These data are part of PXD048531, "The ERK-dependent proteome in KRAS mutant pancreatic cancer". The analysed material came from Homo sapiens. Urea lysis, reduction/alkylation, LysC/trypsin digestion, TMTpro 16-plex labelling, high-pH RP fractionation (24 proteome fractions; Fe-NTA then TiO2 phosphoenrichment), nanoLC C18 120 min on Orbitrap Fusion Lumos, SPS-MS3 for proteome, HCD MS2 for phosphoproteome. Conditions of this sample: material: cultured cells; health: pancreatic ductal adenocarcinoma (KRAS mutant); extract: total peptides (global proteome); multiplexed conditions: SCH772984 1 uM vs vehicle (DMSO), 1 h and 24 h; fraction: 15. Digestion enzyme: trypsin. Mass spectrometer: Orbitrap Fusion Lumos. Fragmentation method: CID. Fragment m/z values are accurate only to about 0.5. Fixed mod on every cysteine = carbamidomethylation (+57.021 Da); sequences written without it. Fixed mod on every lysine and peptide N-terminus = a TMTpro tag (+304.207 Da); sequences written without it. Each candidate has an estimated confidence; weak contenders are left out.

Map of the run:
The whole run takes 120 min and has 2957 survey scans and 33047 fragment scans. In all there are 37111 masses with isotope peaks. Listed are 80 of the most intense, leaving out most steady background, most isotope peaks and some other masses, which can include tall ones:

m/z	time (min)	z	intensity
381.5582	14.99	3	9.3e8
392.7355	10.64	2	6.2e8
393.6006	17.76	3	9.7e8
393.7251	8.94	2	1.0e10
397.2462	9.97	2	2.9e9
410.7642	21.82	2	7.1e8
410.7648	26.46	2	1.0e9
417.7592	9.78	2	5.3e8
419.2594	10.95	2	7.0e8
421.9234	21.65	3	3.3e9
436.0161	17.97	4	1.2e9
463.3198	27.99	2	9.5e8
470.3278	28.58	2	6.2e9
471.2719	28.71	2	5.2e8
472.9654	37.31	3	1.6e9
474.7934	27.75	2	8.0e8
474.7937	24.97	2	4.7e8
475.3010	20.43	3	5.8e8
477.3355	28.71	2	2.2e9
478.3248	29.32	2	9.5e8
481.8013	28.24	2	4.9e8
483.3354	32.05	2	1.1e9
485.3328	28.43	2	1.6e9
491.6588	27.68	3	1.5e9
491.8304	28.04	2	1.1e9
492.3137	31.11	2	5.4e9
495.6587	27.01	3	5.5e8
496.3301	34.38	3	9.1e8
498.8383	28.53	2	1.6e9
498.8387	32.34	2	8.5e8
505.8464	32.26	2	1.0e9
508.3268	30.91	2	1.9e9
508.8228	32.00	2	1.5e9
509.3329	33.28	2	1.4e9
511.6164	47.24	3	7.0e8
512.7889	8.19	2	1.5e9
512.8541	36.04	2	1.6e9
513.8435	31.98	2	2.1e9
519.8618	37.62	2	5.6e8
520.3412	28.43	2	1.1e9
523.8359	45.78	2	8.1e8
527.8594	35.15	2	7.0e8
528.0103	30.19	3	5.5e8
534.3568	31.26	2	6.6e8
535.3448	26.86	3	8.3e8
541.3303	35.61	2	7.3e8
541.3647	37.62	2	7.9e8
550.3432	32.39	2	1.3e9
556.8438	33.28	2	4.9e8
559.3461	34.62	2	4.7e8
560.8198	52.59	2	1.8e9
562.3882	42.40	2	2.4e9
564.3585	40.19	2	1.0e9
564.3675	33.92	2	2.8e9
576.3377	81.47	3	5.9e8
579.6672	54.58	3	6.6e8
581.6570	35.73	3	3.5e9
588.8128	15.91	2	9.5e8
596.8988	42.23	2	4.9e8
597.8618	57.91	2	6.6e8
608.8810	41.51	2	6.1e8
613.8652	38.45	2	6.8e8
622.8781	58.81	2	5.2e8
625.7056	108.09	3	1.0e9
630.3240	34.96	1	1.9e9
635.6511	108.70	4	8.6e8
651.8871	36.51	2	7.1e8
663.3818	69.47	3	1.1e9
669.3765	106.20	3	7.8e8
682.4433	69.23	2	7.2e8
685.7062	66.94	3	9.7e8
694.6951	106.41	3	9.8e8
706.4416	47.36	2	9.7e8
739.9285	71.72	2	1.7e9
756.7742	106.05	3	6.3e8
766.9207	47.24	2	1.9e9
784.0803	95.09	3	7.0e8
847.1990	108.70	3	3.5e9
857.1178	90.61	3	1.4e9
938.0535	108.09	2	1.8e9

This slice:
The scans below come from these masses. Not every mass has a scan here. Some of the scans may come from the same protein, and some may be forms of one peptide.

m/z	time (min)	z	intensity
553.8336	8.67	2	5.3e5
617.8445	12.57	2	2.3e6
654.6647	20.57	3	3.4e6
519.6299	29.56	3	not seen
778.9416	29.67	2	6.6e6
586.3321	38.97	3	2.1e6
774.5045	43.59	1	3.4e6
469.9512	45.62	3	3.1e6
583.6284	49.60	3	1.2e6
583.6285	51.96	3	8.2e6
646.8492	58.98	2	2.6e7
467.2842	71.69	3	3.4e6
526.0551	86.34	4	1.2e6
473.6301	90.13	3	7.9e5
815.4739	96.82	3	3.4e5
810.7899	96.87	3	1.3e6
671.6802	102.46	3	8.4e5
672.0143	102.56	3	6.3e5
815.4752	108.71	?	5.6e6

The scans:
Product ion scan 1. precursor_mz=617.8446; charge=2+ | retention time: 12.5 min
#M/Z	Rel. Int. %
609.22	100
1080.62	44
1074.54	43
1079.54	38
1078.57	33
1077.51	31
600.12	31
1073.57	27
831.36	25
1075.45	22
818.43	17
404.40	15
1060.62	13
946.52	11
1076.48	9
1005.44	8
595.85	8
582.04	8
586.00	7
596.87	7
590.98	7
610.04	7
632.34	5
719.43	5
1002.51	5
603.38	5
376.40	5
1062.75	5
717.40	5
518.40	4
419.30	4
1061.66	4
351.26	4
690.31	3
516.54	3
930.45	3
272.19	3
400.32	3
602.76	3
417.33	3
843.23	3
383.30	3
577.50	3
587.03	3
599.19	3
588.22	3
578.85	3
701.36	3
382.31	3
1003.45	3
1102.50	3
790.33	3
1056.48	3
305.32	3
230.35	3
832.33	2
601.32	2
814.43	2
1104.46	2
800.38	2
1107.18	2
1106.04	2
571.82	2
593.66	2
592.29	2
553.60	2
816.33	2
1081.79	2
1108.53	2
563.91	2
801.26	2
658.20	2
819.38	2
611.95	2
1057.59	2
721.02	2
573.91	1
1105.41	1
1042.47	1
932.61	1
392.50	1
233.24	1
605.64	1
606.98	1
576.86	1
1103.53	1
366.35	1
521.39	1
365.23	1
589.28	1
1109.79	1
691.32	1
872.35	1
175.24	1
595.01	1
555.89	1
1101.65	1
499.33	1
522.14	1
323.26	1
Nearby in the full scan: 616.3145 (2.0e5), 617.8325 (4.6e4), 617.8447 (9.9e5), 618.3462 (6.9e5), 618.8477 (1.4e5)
Assignments:
272.19: y2-NH3
376.40: a1
404.40: b1
417.33: y3
518.40: b2
603.38: y5
609.22: prec-H2O++
632.34: b3
701.36: b4-H2O
717.40: y6
719.43: b4
800.38: b5-H2O
814.43: y7-NH3
818.43: b5
819.38: b5 M+1
831.36: y7
832.33: y7 M+1
946.52: b6
1060.62: b7
1061.66: b7 M+1
Candidate: VNNSVQNR
Certainty: almost certain

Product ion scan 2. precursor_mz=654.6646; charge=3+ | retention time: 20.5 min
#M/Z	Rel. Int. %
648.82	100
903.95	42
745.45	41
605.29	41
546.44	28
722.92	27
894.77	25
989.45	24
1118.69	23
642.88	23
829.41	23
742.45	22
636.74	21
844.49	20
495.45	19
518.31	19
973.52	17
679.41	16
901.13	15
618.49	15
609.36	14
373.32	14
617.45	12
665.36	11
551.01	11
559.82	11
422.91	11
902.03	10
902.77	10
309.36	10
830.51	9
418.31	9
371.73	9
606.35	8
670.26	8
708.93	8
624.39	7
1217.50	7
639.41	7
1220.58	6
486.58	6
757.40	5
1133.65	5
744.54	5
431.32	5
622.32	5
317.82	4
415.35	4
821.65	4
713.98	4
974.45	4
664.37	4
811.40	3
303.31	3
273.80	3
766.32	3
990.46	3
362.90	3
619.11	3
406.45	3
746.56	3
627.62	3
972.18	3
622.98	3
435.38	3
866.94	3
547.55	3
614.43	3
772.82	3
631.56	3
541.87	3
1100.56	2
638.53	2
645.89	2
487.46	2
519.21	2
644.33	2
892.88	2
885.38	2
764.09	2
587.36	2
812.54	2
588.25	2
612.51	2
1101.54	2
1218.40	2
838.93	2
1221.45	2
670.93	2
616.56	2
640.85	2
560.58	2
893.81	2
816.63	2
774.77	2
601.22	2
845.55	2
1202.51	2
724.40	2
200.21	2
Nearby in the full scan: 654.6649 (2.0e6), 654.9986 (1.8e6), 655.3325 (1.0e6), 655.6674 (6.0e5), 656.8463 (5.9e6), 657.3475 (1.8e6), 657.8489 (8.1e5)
Assignments:
309.36: b3++
371.73: y6++
415.35: y7++
418.31: b1
422.91: b5++
431.32: y3
495.45: y8++
518.31: y4
519.21: y4 M+1
546.44: b2
547.55: b2 M+1
559.82: y9++
587.36: y5-H2O
605.29: y5
606.35: y5 M+1
609.36: y10++
617.45: b3
648.82: prec-H2O+++
679.41: b9++
708.93: y12++
722.92: b10++
742.45: y6
745.45: b4
746.56: b4 M+1
772.82: y13++
811.40: y7-H2O
812.54: y7-H2O M+1
829.41: y7
844.49: b5
845.55: b5 M+1
894.77: b13++
973.52: b6
974.45: b6 M+1
989.45: y8
990.46: y8 M+1
1133.65: b7
1217.50: y10
1218.40: y10 M+1
1220.58: b8
1221.45: b8 M+1
Candidate: LQAQVECSHSSQQR
Certainty: almost certain

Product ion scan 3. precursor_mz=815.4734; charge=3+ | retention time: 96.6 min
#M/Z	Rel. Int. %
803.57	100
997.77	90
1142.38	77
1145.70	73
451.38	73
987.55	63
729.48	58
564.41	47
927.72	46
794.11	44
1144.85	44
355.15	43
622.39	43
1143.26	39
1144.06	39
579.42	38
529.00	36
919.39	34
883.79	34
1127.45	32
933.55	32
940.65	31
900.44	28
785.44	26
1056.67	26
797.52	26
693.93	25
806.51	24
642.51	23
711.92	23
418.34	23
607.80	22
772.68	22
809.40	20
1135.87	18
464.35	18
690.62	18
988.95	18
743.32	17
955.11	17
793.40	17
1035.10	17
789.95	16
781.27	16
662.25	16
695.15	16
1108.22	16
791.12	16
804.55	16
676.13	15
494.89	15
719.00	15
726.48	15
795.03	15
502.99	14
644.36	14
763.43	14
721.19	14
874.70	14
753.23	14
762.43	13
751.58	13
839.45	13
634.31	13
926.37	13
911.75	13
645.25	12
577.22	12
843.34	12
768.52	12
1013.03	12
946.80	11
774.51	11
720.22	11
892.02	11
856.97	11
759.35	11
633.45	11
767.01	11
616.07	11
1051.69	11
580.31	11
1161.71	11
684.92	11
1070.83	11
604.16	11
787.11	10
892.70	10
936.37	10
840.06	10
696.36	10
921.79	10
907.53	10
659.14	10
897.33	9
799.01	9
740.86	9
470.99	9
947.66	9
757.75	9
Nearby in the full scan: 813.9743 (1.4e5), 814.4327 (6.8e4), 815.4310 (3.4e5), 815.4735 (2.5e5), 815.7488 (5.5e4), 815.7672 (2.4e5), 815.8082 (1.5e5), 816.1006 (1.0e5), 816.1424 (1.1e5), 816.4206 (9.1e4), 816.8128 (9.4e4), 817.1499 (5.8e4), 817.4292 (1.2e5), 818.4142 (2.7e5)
Assignments:
451.38: y1
642.51: y6++
644.36: b3-H2O
662.25: b3
763.43: y8++ or a4
883.79: y2
892.02: y10++
919.39: b5
940.65: y3
997.77: b12++
1013.03: y12++
1161.71: b7
Candidate: DLEEQIETELGKK
Certainty: almost certain

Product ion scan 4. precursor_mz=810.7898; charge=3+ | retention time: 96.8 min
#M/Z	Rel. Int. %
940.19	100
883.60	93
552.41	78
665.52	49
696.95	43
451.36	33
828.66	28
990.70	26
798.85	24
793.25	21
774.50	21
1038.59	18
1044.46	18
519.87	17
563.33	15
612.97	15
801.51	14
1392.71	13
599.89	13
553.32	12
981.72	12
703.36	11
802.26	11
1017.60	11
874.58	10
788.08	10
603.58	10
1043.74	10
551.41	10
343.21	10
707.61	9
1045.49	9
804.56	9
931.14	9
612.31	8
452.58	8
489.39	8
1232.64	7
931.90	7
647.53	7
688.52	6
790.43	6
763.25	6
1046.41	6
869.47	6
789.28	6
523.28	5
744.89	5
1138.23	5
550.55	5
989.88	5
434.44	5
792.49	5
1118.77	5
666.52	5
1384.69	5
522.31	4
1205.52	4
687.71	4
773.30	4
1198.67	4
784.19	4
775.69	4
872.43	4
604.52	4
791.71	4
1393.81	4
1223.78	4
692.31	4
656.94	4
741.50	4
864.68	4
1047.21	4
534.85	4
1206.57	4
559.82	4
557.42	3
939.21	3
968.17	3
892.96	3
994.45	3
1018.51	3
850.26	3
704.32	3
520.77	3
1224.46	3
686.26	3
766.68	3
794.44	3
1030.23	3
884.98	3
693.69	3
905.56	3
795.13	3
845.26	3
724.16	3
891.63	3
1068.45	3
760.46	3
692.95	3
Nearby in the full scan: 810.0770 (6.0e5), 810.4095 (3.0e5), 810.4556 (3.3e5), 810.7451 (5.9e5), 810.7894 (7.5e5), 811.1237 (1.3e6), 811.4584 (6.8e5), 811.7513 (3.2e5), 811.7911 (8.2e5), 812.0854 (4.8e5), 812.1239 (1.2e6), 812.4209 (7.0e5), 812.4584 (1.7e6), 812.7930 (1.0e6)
Assignments:
451.36: y1
489.39: b2
519.87: y6++
552.41: y2
553.32: y2 M+1
559.82: b8++
599.89: y7++
656.94: y8++
665.52: y3
666.52: y3 M+1
696.95: b10++
703.36: b4
704.32: b4 M+1
707.61: y9++
774.50: b5
775.69: b5 M+1
828.66: y4
874.58: b13-H2O++
883.60: b13++
931.14: b14-H2O++
940.19: b14++
981.72: b15-H2O++
990.70: b15++
1017.60: b7
1018.51: b7 M+1
1038.59: y6
1118.77: b8
1198.67: y7
1232.64: b9
1392.71: b10
1393.81: b10 M+1
Candidate: AITIAN(deam)QTNCPLYITK
Certainty: more likely than not
Close rivals: AITIANQ(deam)TNCPLYITK (less likely)

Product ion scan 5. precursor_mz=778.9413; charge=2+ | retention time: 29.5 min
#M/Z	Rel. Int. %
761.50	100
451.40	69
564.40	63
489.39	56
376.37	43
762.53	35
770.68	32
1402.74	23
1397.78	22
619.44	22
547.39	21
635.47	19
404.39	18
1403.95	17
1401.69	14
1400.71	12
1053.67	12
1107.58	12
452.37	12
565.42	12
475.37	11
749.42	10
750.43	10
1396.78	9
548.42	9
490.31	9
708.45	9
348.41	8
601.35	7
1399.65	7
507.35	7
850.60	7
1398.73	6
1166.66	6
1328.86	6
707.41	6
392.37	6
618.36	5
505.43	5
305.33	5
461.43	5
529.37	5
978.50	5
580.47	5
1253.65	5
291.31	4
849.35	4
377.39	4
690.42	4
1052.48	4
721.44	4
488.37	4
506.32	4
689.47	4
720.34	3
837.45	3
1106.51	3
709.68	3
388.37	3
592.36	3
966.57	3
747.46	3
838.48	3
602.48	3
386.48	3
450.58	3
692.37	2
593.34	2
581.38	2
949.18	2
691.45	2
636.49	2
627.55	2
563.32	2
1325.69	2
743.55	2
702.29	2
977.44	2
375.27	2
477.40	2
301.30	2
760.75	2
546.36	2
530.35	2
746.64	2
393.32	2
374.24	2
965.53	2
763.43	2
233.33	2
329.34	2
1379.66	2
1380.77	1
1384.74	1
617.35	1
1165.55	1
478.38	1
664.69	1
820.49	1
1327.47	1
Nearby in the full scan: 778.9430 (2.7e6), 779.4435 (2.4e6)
Assignments:
392.37: b1
393.32: b1 M+1
451.40: y1
452.37: y1 M+1
505.43: b2
563.32: y2-NH3
564.40: a3
580.47: y2
581.38: y2 M+1
592.36: b3
690.42: y3-H2O
708.45: y3
720.34: b4
837.45: y4
849.35: b5
1052.48: y6
1106.51: b7
Candidate: SISQEQEK
Certainty: almost certain

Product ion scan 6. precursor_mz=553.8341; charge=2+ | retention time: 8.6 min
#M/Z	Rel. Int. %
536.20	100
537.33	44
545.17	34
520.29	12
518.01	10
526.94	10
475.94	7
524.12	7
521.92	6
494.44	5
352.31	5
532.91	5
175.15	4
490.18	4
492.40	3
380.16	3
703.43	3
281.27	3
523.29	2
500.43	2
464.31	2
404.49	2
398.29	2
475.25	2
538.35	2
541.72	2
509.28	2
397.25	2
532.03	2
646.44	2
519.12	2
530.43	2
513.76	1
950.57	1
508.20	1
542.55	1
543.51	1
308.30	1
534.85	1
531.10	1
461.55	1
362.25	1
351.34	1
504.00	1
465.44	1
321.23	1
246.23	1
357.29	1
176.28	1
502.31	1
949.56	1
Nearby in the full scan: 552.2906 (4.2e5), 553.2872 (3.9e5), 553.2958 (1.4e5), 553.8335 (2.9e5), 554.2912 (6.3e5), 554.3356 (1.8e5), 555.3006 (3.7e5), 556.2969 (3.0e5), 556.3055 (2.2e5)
Assignments: nothing assigned
Candidate: no confident match

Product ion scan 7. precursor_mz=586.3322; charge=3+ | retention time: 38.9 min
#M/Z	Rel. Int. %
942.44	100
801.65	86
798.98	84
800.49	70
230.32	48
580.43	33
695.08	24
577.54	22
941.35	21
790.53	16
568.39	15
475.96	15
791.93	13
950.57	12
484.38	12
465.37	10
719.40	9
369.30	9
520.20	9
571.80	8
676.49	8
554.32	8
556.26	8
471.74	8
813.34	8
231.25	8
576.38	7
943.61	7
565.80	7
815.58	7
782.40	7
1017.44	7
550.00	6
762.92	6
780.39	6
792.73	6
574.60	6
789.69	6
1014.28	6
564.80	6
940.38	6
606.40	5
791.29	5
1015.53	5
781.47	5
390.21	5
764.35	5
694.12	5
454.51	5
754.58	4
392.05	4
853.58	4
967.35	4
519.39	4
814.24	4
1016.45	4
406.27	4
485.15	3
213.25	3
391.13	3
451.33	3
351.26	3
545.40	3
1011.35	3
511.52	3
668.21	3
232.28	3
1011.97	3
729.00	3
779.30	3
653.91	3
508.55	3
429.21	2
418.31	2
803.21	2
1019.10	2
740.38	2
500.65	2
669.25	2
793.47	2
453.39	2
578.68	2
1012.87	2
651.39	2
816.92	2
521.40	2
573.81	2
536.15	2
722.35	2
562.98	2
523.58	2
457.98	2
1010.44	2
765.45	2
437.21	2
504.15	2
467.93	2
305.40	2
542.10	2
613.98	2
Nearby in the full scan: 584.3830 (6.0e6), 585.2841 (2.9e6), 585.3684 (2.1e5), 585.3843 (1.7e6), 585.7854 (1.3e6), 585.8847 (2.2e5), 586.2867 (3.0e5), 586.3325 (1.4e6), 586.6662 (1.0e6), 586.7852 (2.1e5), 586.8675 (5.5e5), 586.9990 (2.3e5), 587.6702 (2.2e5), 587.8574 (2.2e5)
Assignments:
369.30: y3
406.27: b1
484.38: y8++
519.39: b2
520.20: y9++
576.38: y10++
580.43: prec-H2O+++
606.40: b3
676.49: y12++
695.08: b10++
719.40: b4
790.53: b5
791.93: b12++
813.34: y6
814.24: y6 M+1
967.35: y8
Candidate: TLSIAPGQCRPPR
Certainty: almost certain

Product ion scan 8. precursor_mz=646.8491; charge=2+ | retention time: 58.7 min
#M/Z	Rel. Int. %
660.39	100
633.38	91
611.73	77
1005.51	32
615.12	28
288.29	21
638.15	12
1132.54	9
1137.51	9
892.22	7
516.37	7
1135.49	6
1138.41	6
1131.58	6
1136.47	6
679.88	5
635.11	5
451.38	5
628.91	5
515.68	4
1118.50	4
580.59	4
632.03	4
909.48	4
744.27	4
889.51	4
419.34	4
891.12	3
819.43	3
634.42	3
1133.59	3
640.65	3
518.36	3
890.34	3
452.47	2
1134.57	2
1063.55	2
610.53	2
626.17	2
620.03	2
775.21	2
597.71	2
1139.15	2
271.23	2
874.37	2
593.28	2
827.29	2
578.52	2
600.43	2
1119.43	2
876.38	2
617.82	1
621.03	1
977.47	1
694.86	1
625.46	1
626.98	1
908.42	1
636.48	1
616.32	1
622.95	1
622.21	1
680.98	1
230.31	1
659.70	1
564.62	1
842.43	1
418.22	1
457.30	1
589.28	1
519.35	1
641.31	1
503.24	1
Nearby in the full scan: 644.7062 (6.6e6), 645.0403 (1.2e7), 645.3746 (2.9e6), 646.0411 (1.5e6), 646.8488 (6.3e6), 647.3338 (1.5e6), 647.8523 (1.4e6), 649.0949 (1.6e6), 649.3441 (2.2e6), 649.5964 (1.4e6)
Assignments:
288.29: y2
419.34: b1
518.36: b2
519.35: b2 M+1
633.38: b3
634.42: b3 M+1
638.15: prec-H2O++
660.39: y5
819.43: b4
1005.51: b6
1118.50: b7
1119.43: b7 M+1
Candidate: NVDWGEIR
Certainty: almost certain

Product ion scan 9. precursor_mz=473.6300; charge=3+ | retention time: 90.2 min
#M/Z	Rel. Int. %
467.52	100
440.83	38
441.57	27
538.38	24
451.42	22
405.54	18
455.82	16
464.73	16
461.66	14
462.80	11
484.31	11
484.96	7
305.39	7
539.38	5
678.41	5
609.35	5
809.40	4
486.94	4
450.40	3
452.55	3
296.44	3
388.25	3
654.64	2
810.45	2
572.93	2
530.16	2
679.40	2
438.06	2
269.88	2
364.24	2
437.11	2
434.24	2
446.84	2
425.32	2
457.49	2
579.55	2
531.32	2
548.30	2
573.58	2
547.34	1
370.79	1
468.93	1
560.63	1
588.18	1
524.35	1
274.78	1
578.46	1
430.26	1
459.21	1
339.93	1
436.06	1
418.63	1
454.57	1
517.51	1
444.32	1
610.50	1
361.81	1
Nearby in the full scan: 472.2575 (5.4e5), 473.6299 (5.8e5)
Assignments:
269.88: y2++
305.39: y3++
405.54: b4++
440.83: b5++
451.42: y1
452.55: y1 M+1
467.52: prec-H2O+++
484.31: b6++
538.38: y2
539.38: y2 M+1
609.35: y3
610.50: y3 M+1
678.41: b3
679.40: b3 M+1
809.40: b4
810.45: b4 M+1
Candidate: IIFMASK at M+1
Certainty: almost certain

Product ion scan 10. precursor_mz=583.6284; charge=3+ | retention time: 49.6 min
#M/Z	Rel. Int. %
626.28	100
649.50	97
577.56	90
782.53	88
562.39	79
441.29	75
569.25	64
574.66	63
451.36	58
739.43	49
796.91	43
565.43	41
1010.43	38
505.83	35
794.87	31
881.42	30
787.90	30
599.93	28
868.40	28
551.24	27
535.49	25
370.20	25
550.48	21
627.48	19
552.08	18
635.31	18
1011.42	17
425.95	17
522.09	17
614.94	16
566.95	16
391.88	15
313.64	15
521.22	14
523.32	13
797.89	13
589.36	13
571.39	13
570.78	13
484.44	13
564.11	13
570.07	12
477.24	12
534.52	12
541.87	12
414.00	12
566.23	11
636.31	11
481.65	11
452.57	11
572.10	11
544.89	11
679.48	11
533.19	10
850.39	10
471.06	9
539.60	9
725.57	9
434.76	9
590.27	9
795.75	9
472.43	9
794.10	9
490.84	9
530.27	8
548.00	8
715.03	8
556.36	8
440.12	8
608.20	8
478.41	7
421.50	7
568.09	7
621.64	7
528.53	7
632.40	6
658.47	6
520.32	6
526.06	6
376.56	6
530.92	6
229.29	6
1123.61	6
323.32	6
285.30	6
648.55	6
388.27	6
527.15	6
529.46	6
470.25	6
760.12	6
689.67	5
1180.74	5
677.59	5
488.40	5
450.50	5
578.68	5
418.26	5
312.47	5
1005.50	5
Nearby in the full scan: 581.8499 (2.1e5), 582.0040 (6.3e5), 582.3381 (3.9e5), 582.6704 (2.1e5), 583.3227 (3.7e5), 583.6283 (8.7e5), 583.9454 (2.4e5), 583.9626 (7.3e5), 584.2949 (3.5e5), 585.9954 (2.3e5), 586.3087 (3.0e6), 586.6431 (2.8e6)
Assignments:
285.30: y4++
313.64: y5++
370.20: y6++
434.76: y7++
441.29: b6++
484.44: y8++
505.83: b7++
521.22: b2
551.24: y4-H2O
562.39: b8++
569.25: y4
570.07: y4 M+1
608.20: y5-H2O
614.94: y11++
626.28: y5
627.48: y5 M+1
635.31: b4
739.43: y6
782.53: b5
787.90: b12++
850.39: y7-H2O
868.40: y7
881.42: b6
1010.43: b7
1011.42: b7 M+1
1123.61: b8
1180.74: b9
Candidate: TN(deam)GGFVELGPCHR
Certainty: highly likely

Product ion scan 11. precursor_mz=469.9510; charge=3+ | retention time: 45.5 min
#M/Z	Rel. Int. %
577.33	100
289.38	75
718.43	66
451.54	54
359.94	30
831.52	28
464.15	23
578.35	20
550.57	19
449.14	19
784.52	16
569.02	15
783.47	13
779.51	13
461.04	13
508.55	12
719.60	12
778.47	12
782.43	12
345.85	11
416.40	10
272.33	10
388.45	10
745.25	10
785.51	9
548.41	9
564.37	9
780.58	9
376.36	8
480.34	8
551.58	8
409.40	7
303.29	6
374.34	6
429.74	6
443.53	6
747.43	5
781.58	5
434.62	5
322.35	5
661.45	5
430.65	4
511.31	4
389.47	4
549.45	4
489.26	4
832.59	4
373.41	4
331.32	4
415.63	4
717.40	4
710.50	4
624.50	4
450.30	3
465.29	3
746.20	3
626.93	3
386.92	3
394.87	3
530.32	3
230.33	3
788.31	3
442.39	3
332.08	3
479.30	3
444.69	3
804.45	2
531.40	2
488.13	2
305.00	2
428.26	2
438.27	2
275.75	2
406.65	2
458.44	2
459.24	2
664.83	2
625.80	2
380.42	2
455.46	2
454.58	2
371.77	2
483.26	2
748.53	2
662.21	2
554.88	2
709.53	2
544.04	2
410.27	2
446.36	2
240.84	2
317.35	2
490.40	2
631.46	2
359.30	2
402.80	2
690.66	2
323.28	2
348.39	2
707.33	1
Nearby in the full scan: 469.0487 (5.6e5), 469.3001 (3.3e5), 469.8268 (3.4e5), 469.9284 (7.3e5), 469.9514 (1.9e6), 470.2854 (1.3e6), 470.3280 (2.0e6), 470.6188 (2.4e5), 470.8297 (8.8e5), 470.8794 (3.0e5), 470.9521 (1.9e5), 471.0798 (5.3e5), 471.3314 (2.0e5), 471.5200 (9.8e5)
Assignments:
289.38: y5++
345.85: y6++
359.94: b5++
374.34: y7++
376.36: a1
416.40: b6++
464.15: prec-H2O+++
480.34: y4
530.32: b3-H2O
548.41: b3
549.45: b3 M+1
569.02: b9++
577.33: y5
578.35: y5 M+1
661.45: b4
718.43: b5
719.60: b5 M+1
747.43: y7
748.53: y7 M+1
831.52: b6
832.59: b6 M+1
Candidate: VGSLGLPAHPR
Certainty: almost certain

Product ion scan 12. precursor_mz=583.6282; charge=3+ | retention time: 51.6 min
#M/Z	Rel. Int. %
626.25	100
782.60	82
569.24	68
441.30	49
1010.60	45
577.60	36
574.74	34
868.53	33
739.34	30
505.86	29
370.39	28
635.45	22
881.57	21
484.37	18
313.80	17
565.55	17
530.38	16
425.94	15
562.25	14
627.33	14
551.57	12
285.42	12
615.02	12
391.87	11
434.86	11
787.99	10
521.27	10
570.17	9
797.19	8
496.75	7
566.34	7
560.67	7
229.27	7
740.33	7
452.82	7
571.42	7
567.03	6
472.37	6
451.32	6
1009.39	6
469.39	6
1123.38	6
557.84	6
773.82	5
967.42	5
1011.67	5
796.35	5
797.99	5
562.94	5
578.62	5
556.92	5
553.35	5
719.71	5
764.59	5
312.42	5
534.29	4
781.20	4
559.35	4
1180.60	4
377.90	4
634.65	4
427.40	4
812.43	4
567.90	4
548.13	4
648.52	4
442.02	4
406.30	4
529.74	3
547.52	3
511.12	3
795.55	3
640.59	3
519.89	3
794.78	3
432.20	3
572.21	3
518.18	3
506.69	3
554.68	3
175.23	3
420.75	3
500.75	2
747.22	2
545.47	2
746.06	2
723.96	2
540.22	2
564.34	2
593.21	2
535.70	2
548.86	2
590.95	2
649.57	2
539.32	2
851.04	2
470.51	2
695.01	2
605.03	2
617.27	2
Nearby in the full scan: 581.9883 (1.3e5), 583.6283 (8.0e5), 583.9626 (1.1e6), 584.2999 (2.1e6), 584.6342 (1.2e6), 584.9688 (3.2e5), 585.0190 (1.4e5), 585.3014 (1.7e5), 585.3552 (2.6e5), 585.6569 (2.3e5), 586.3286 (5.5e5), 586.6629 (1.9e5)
Same precursor as scan 10, but 2 min later. The peaks in common include scan 10's y5, y5++, y6, y6++, y7, y7++, y8++ and y11++.
Assignments:
175.23: y1
285.42: y4++
313.80: y5++
370.39: y6++
406.30: b1
425.94: y7-H2O++
434.86: y7++
441.30: b6++
472.37: y3
484.37: y8++
505.86: b7++
521.27: b2
562.25: b8++
569.24: y4
570.17: y4 M+1
615.02: y11++
626.25: y5
627.33: y5 M+1
635.45: b4
739.34: y6
740.33: y6 M+1
782.60: b5
787.99: b12++
868.53: y7
881.57: b6
967.42: y8
1010.60: b7
1011.67: b7 M+1
1180.60: b9
Candidate: TN(deam)GGFVELGPCHR
Certainty: almost certain

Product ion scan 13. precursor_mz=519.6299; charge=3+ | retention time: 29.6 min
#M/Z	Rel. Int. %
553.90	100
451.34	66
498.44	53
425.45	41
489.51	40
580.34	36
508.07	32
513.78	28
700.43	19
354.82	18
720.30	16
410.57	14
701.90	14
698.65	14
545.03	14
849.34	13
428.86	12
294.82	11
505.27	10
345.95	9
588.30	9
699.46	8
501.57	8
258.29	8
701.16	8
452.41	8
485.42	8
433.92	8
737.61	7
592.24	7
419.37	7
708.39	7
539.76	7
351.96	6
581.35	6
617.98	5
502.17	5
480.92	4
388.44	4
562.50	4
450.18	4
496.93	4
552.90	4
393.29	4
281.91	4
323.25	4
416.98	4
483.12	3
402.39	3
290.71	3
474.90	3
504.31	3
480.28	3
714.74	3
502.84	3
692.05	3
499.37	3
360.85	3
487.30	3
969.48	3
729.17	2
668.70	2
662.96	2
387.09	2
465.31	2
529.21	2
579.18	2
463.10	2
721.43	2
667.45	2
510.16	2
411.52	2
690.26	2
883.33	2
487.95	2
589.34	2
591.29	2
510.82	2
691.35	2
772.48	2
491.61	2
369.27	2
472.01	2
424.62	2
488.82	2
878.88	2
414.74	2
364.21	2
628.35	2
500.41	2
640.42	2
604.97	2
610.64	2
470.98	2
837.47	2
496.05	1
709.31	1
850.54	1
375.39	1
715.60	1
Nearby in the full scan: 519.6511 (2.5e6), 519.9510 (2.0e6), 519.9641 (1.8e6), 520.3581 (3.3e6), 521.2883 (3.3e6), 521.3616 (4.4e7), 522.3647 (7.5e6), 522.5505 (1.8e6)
The same neutral mass as scan 5, at another charge and at about the same time. Recurring here: scan 5's b2, b3, b4, b5, y1, y2 and y3.
Assignments:
354.82: y3++
419.37: y4++
425.45: b5++
451.34: y1
452.41: y1 M+1
487.30: b2-H2O
489.51: b6++
505.27: b2
513.78: prec-H2O+++
553.90: b7++
580.34: y2
581.35: y2 M+1
592.24: b3
708.39: y3
709.31: y3 M+1
720.30: b4
721.43: b4 M+1
849.34: b5
Candidate: SISQEQEK
Certainty: almost certain

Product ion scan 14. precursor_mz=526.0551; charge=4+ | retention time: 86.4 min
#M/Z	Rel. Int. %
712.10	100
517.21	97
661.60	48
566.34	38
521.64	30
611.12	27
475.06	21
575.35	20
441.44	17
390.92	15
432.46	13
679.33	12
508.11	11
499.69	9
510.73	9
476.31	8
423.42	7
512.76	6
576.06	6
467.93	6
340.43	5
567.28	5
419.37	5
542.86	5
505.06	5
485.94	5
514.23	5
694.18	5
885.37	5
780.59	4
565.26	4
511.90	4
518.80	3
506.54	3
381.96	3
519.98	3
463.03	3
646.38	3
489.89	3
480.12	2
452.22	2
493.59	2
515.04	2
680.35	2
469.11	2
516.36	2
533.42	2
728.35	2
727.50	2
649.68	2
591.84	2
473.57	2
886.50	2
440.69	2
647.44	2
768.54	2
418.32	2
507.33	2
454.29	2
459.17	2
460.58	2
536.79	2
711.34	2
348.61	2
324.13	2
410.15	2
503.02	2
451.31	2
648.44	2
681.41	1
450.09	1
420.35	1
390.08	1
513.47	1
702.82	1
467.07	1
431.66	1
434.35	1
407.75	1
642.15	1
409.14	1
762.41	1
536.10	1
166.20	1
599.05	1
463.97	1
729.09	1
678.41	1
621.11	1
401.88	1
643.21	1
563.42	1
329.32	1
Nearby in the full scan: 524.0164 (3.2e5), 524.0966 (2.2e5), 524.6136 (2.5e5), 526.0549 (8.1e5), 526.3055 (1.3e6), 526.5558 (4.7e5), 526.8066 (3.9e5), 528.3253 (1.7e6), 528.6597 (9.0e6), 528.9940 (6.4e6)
Assignments:
390.92: b4++
419.37: b1
420.35: b1 M+1
475.06: y13+++
518.80: y9++
521.64: prec-H2O++++
566.34: b2
567.28: b2 M+1
575.35: y10++
611.12: y11++
646.38: y6
661.60: y12++
679.33: b3
680.35: b3 M+1
712.10: y13++
780.59: b4
Candidate: NFLTTAIRPHGIFGPR
Certainty: almost certain

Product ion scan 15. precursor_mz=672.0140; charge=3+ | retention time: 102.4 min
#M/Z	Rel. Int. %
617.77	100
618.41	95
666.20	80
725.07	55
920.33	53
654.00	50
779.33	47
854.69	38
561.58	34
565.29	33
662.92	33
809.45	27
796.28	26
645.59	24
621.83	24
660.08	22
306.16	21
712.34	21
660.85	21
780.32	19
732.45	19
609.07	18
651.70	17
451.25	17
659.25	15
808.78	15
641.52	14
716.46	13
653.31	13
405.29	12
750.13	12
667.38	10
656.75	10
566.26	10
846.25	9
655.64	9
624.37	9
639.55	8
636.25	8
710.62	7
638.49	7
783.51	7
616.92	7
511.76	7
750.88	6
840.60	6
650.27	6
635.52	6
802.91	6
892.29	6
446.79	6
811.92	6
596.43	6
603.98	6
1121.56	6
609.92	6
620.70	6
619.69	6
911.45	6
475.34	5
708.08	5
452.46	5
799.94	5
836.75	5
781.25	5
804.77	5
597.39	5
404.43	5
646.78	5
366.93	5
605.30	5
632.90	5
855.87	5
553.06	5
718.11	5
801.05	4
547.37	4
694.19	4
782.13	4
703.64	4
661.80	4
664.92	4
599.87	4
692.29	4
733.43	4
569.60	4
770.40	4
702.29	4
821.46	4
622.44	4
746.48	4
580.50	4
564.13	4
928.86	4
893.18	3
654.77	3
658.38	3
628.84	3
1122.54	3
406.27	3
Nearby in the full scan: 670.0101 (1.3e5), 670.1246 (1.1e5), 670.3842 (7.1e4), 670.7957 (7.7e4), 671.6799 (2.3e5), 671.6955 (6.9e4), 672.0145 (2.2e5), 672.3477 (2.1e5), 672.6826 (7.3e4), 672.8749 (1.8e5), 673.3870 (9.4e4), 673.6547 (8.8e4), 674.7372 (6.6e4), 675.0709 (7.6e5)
Assignments:
306.16: y2
405.29: y3
406.27: y3 M+1
475.34: b2
561.58: b8++ or y9++
565.29: y4
566.26: y4 M+1
617.77: b9++
641.52: y10++
725.07: b11++
732.45: b5
733.43: b5 M+1
779.33: y6
780.32: y6 M+1
854.69: b13++
920.33: b14++
Candidate: VASGICDNLLTCVMR at M+1
Certainty: almost certain

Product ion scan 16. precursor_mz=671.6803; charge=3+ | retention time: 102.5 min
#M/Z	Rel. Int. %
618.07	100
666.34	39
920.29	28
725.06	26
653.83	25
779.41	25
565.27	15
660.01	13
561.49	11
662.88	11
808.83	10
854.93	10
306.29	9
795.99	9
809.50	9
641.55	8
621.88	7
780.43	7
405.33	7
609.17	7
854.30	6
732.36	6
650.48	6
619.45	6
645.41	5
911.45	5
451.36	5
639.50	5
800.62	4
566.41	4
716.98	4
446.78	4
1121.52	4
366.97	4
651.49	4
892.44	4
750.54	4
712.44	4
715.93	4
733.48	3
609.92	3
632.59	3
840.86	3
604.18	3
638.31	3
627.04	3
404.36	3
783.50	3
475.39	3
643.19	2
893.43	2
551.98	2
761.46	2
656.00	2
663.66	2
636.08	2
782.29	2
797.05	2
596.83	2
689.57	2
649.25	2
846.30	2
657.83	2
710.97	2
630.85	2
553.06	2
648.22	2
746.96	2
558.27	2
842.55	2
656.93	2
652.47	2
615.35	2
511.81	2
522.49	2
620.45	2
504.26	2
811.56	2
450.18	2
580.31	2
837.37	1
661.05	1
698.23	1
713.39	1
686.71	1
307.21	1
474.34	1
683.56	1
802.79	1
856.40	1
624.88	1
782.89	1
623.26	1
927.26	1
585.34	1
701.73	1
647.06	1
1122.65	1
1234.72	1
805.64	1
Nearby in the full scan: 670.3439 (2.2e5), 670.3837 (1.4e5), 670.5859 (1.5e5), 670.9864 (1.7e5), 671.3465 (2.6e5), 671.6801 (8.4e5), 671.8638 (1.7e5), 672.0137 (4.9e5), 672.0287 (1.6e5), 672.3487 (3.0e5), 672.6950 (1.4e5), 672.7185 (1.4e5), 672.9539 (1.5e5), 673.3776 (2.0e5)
Assignments:
306.29: y2
404.36: b1
405.33: y3
475.39: b2
561.49: y9++ or b8++
565.27: y4
566.41: y4 M+1
618.07: b9++
619.45: b4
620.45: b4 M+1
641.55: y10++
666.34: y5
715.93: b11-H2O++
725.06: b11++
779.41: y6
780.43: y6 M+1
795.99: b12-H2O++
854.93: b13++
920.29: b14++
Candidate: VASGICDNLLTCVMR
Certainty: almost certain

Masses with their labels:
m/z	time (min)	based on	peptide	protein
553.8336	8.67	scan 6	not assigned	-
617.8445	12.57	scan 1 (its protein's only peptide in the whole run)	VNNSVQNR	ZBTB24 (rests on one peptide)
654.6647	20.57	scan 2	LQAQVECSHSSQQR	GOLGA3
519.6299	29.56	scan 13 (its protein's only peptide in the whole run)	SISQEQEK	TBC1D15 (rests on one peptide)
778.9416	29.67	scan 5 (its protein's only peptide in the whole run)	SISQEQEK	TBC1D15 (rests on one peptide)
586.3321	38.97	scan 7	TLSIAPGQCRPPR	FNDC3B
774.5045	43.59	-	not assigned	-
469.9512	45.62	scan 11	VGSLGLPAHPR	GOLGA3
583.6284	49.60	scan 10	TN(deam)GGFVELGPCHR	GALNT7
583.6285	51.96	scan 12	TN(deam)GGFVELGPCHR	GALNT7
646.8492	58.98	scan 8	NVDWGEIR	GALNT7
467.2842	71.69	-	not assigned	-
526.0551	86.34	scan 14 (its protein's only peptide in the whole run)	NFLTTAIRPHGIFGPR	NSDHL (rests on one peptide)
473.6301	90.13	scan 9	IIFMASK at M+1	SUPT16H
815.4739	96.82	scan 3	DLEEQIETELGKK	CCDC22
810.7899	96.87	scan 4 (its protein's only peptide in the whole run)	AITIAN(deam)QTNCPLYITK (site uncertain)	DPYSL2 (rests on one peptide)
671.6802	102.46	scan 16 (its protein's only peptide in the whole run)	VASGICDNLLTCVMR	PPCDC (rests on one peptide)
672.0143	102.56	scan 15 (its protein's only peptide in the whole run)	VASGICDNLLTCVMR at M+1	PPCDC (rests on one peptide)
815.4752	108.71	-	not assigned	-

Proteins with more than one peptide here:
- Scans 2 and 11: 2 peptides of Golgin subfamily A member 3 (GOLGA3, Q08378). These scans cover residues 223-233 and 449-462 of its 1498 residues.
- Scans 8, 10 and 12: 2 peptides of N-acetylgalactosaminyltransferase 7 (GALNT7, Q86SF2). These scans cover residues 531-538 and 552-564 of its 657 residues.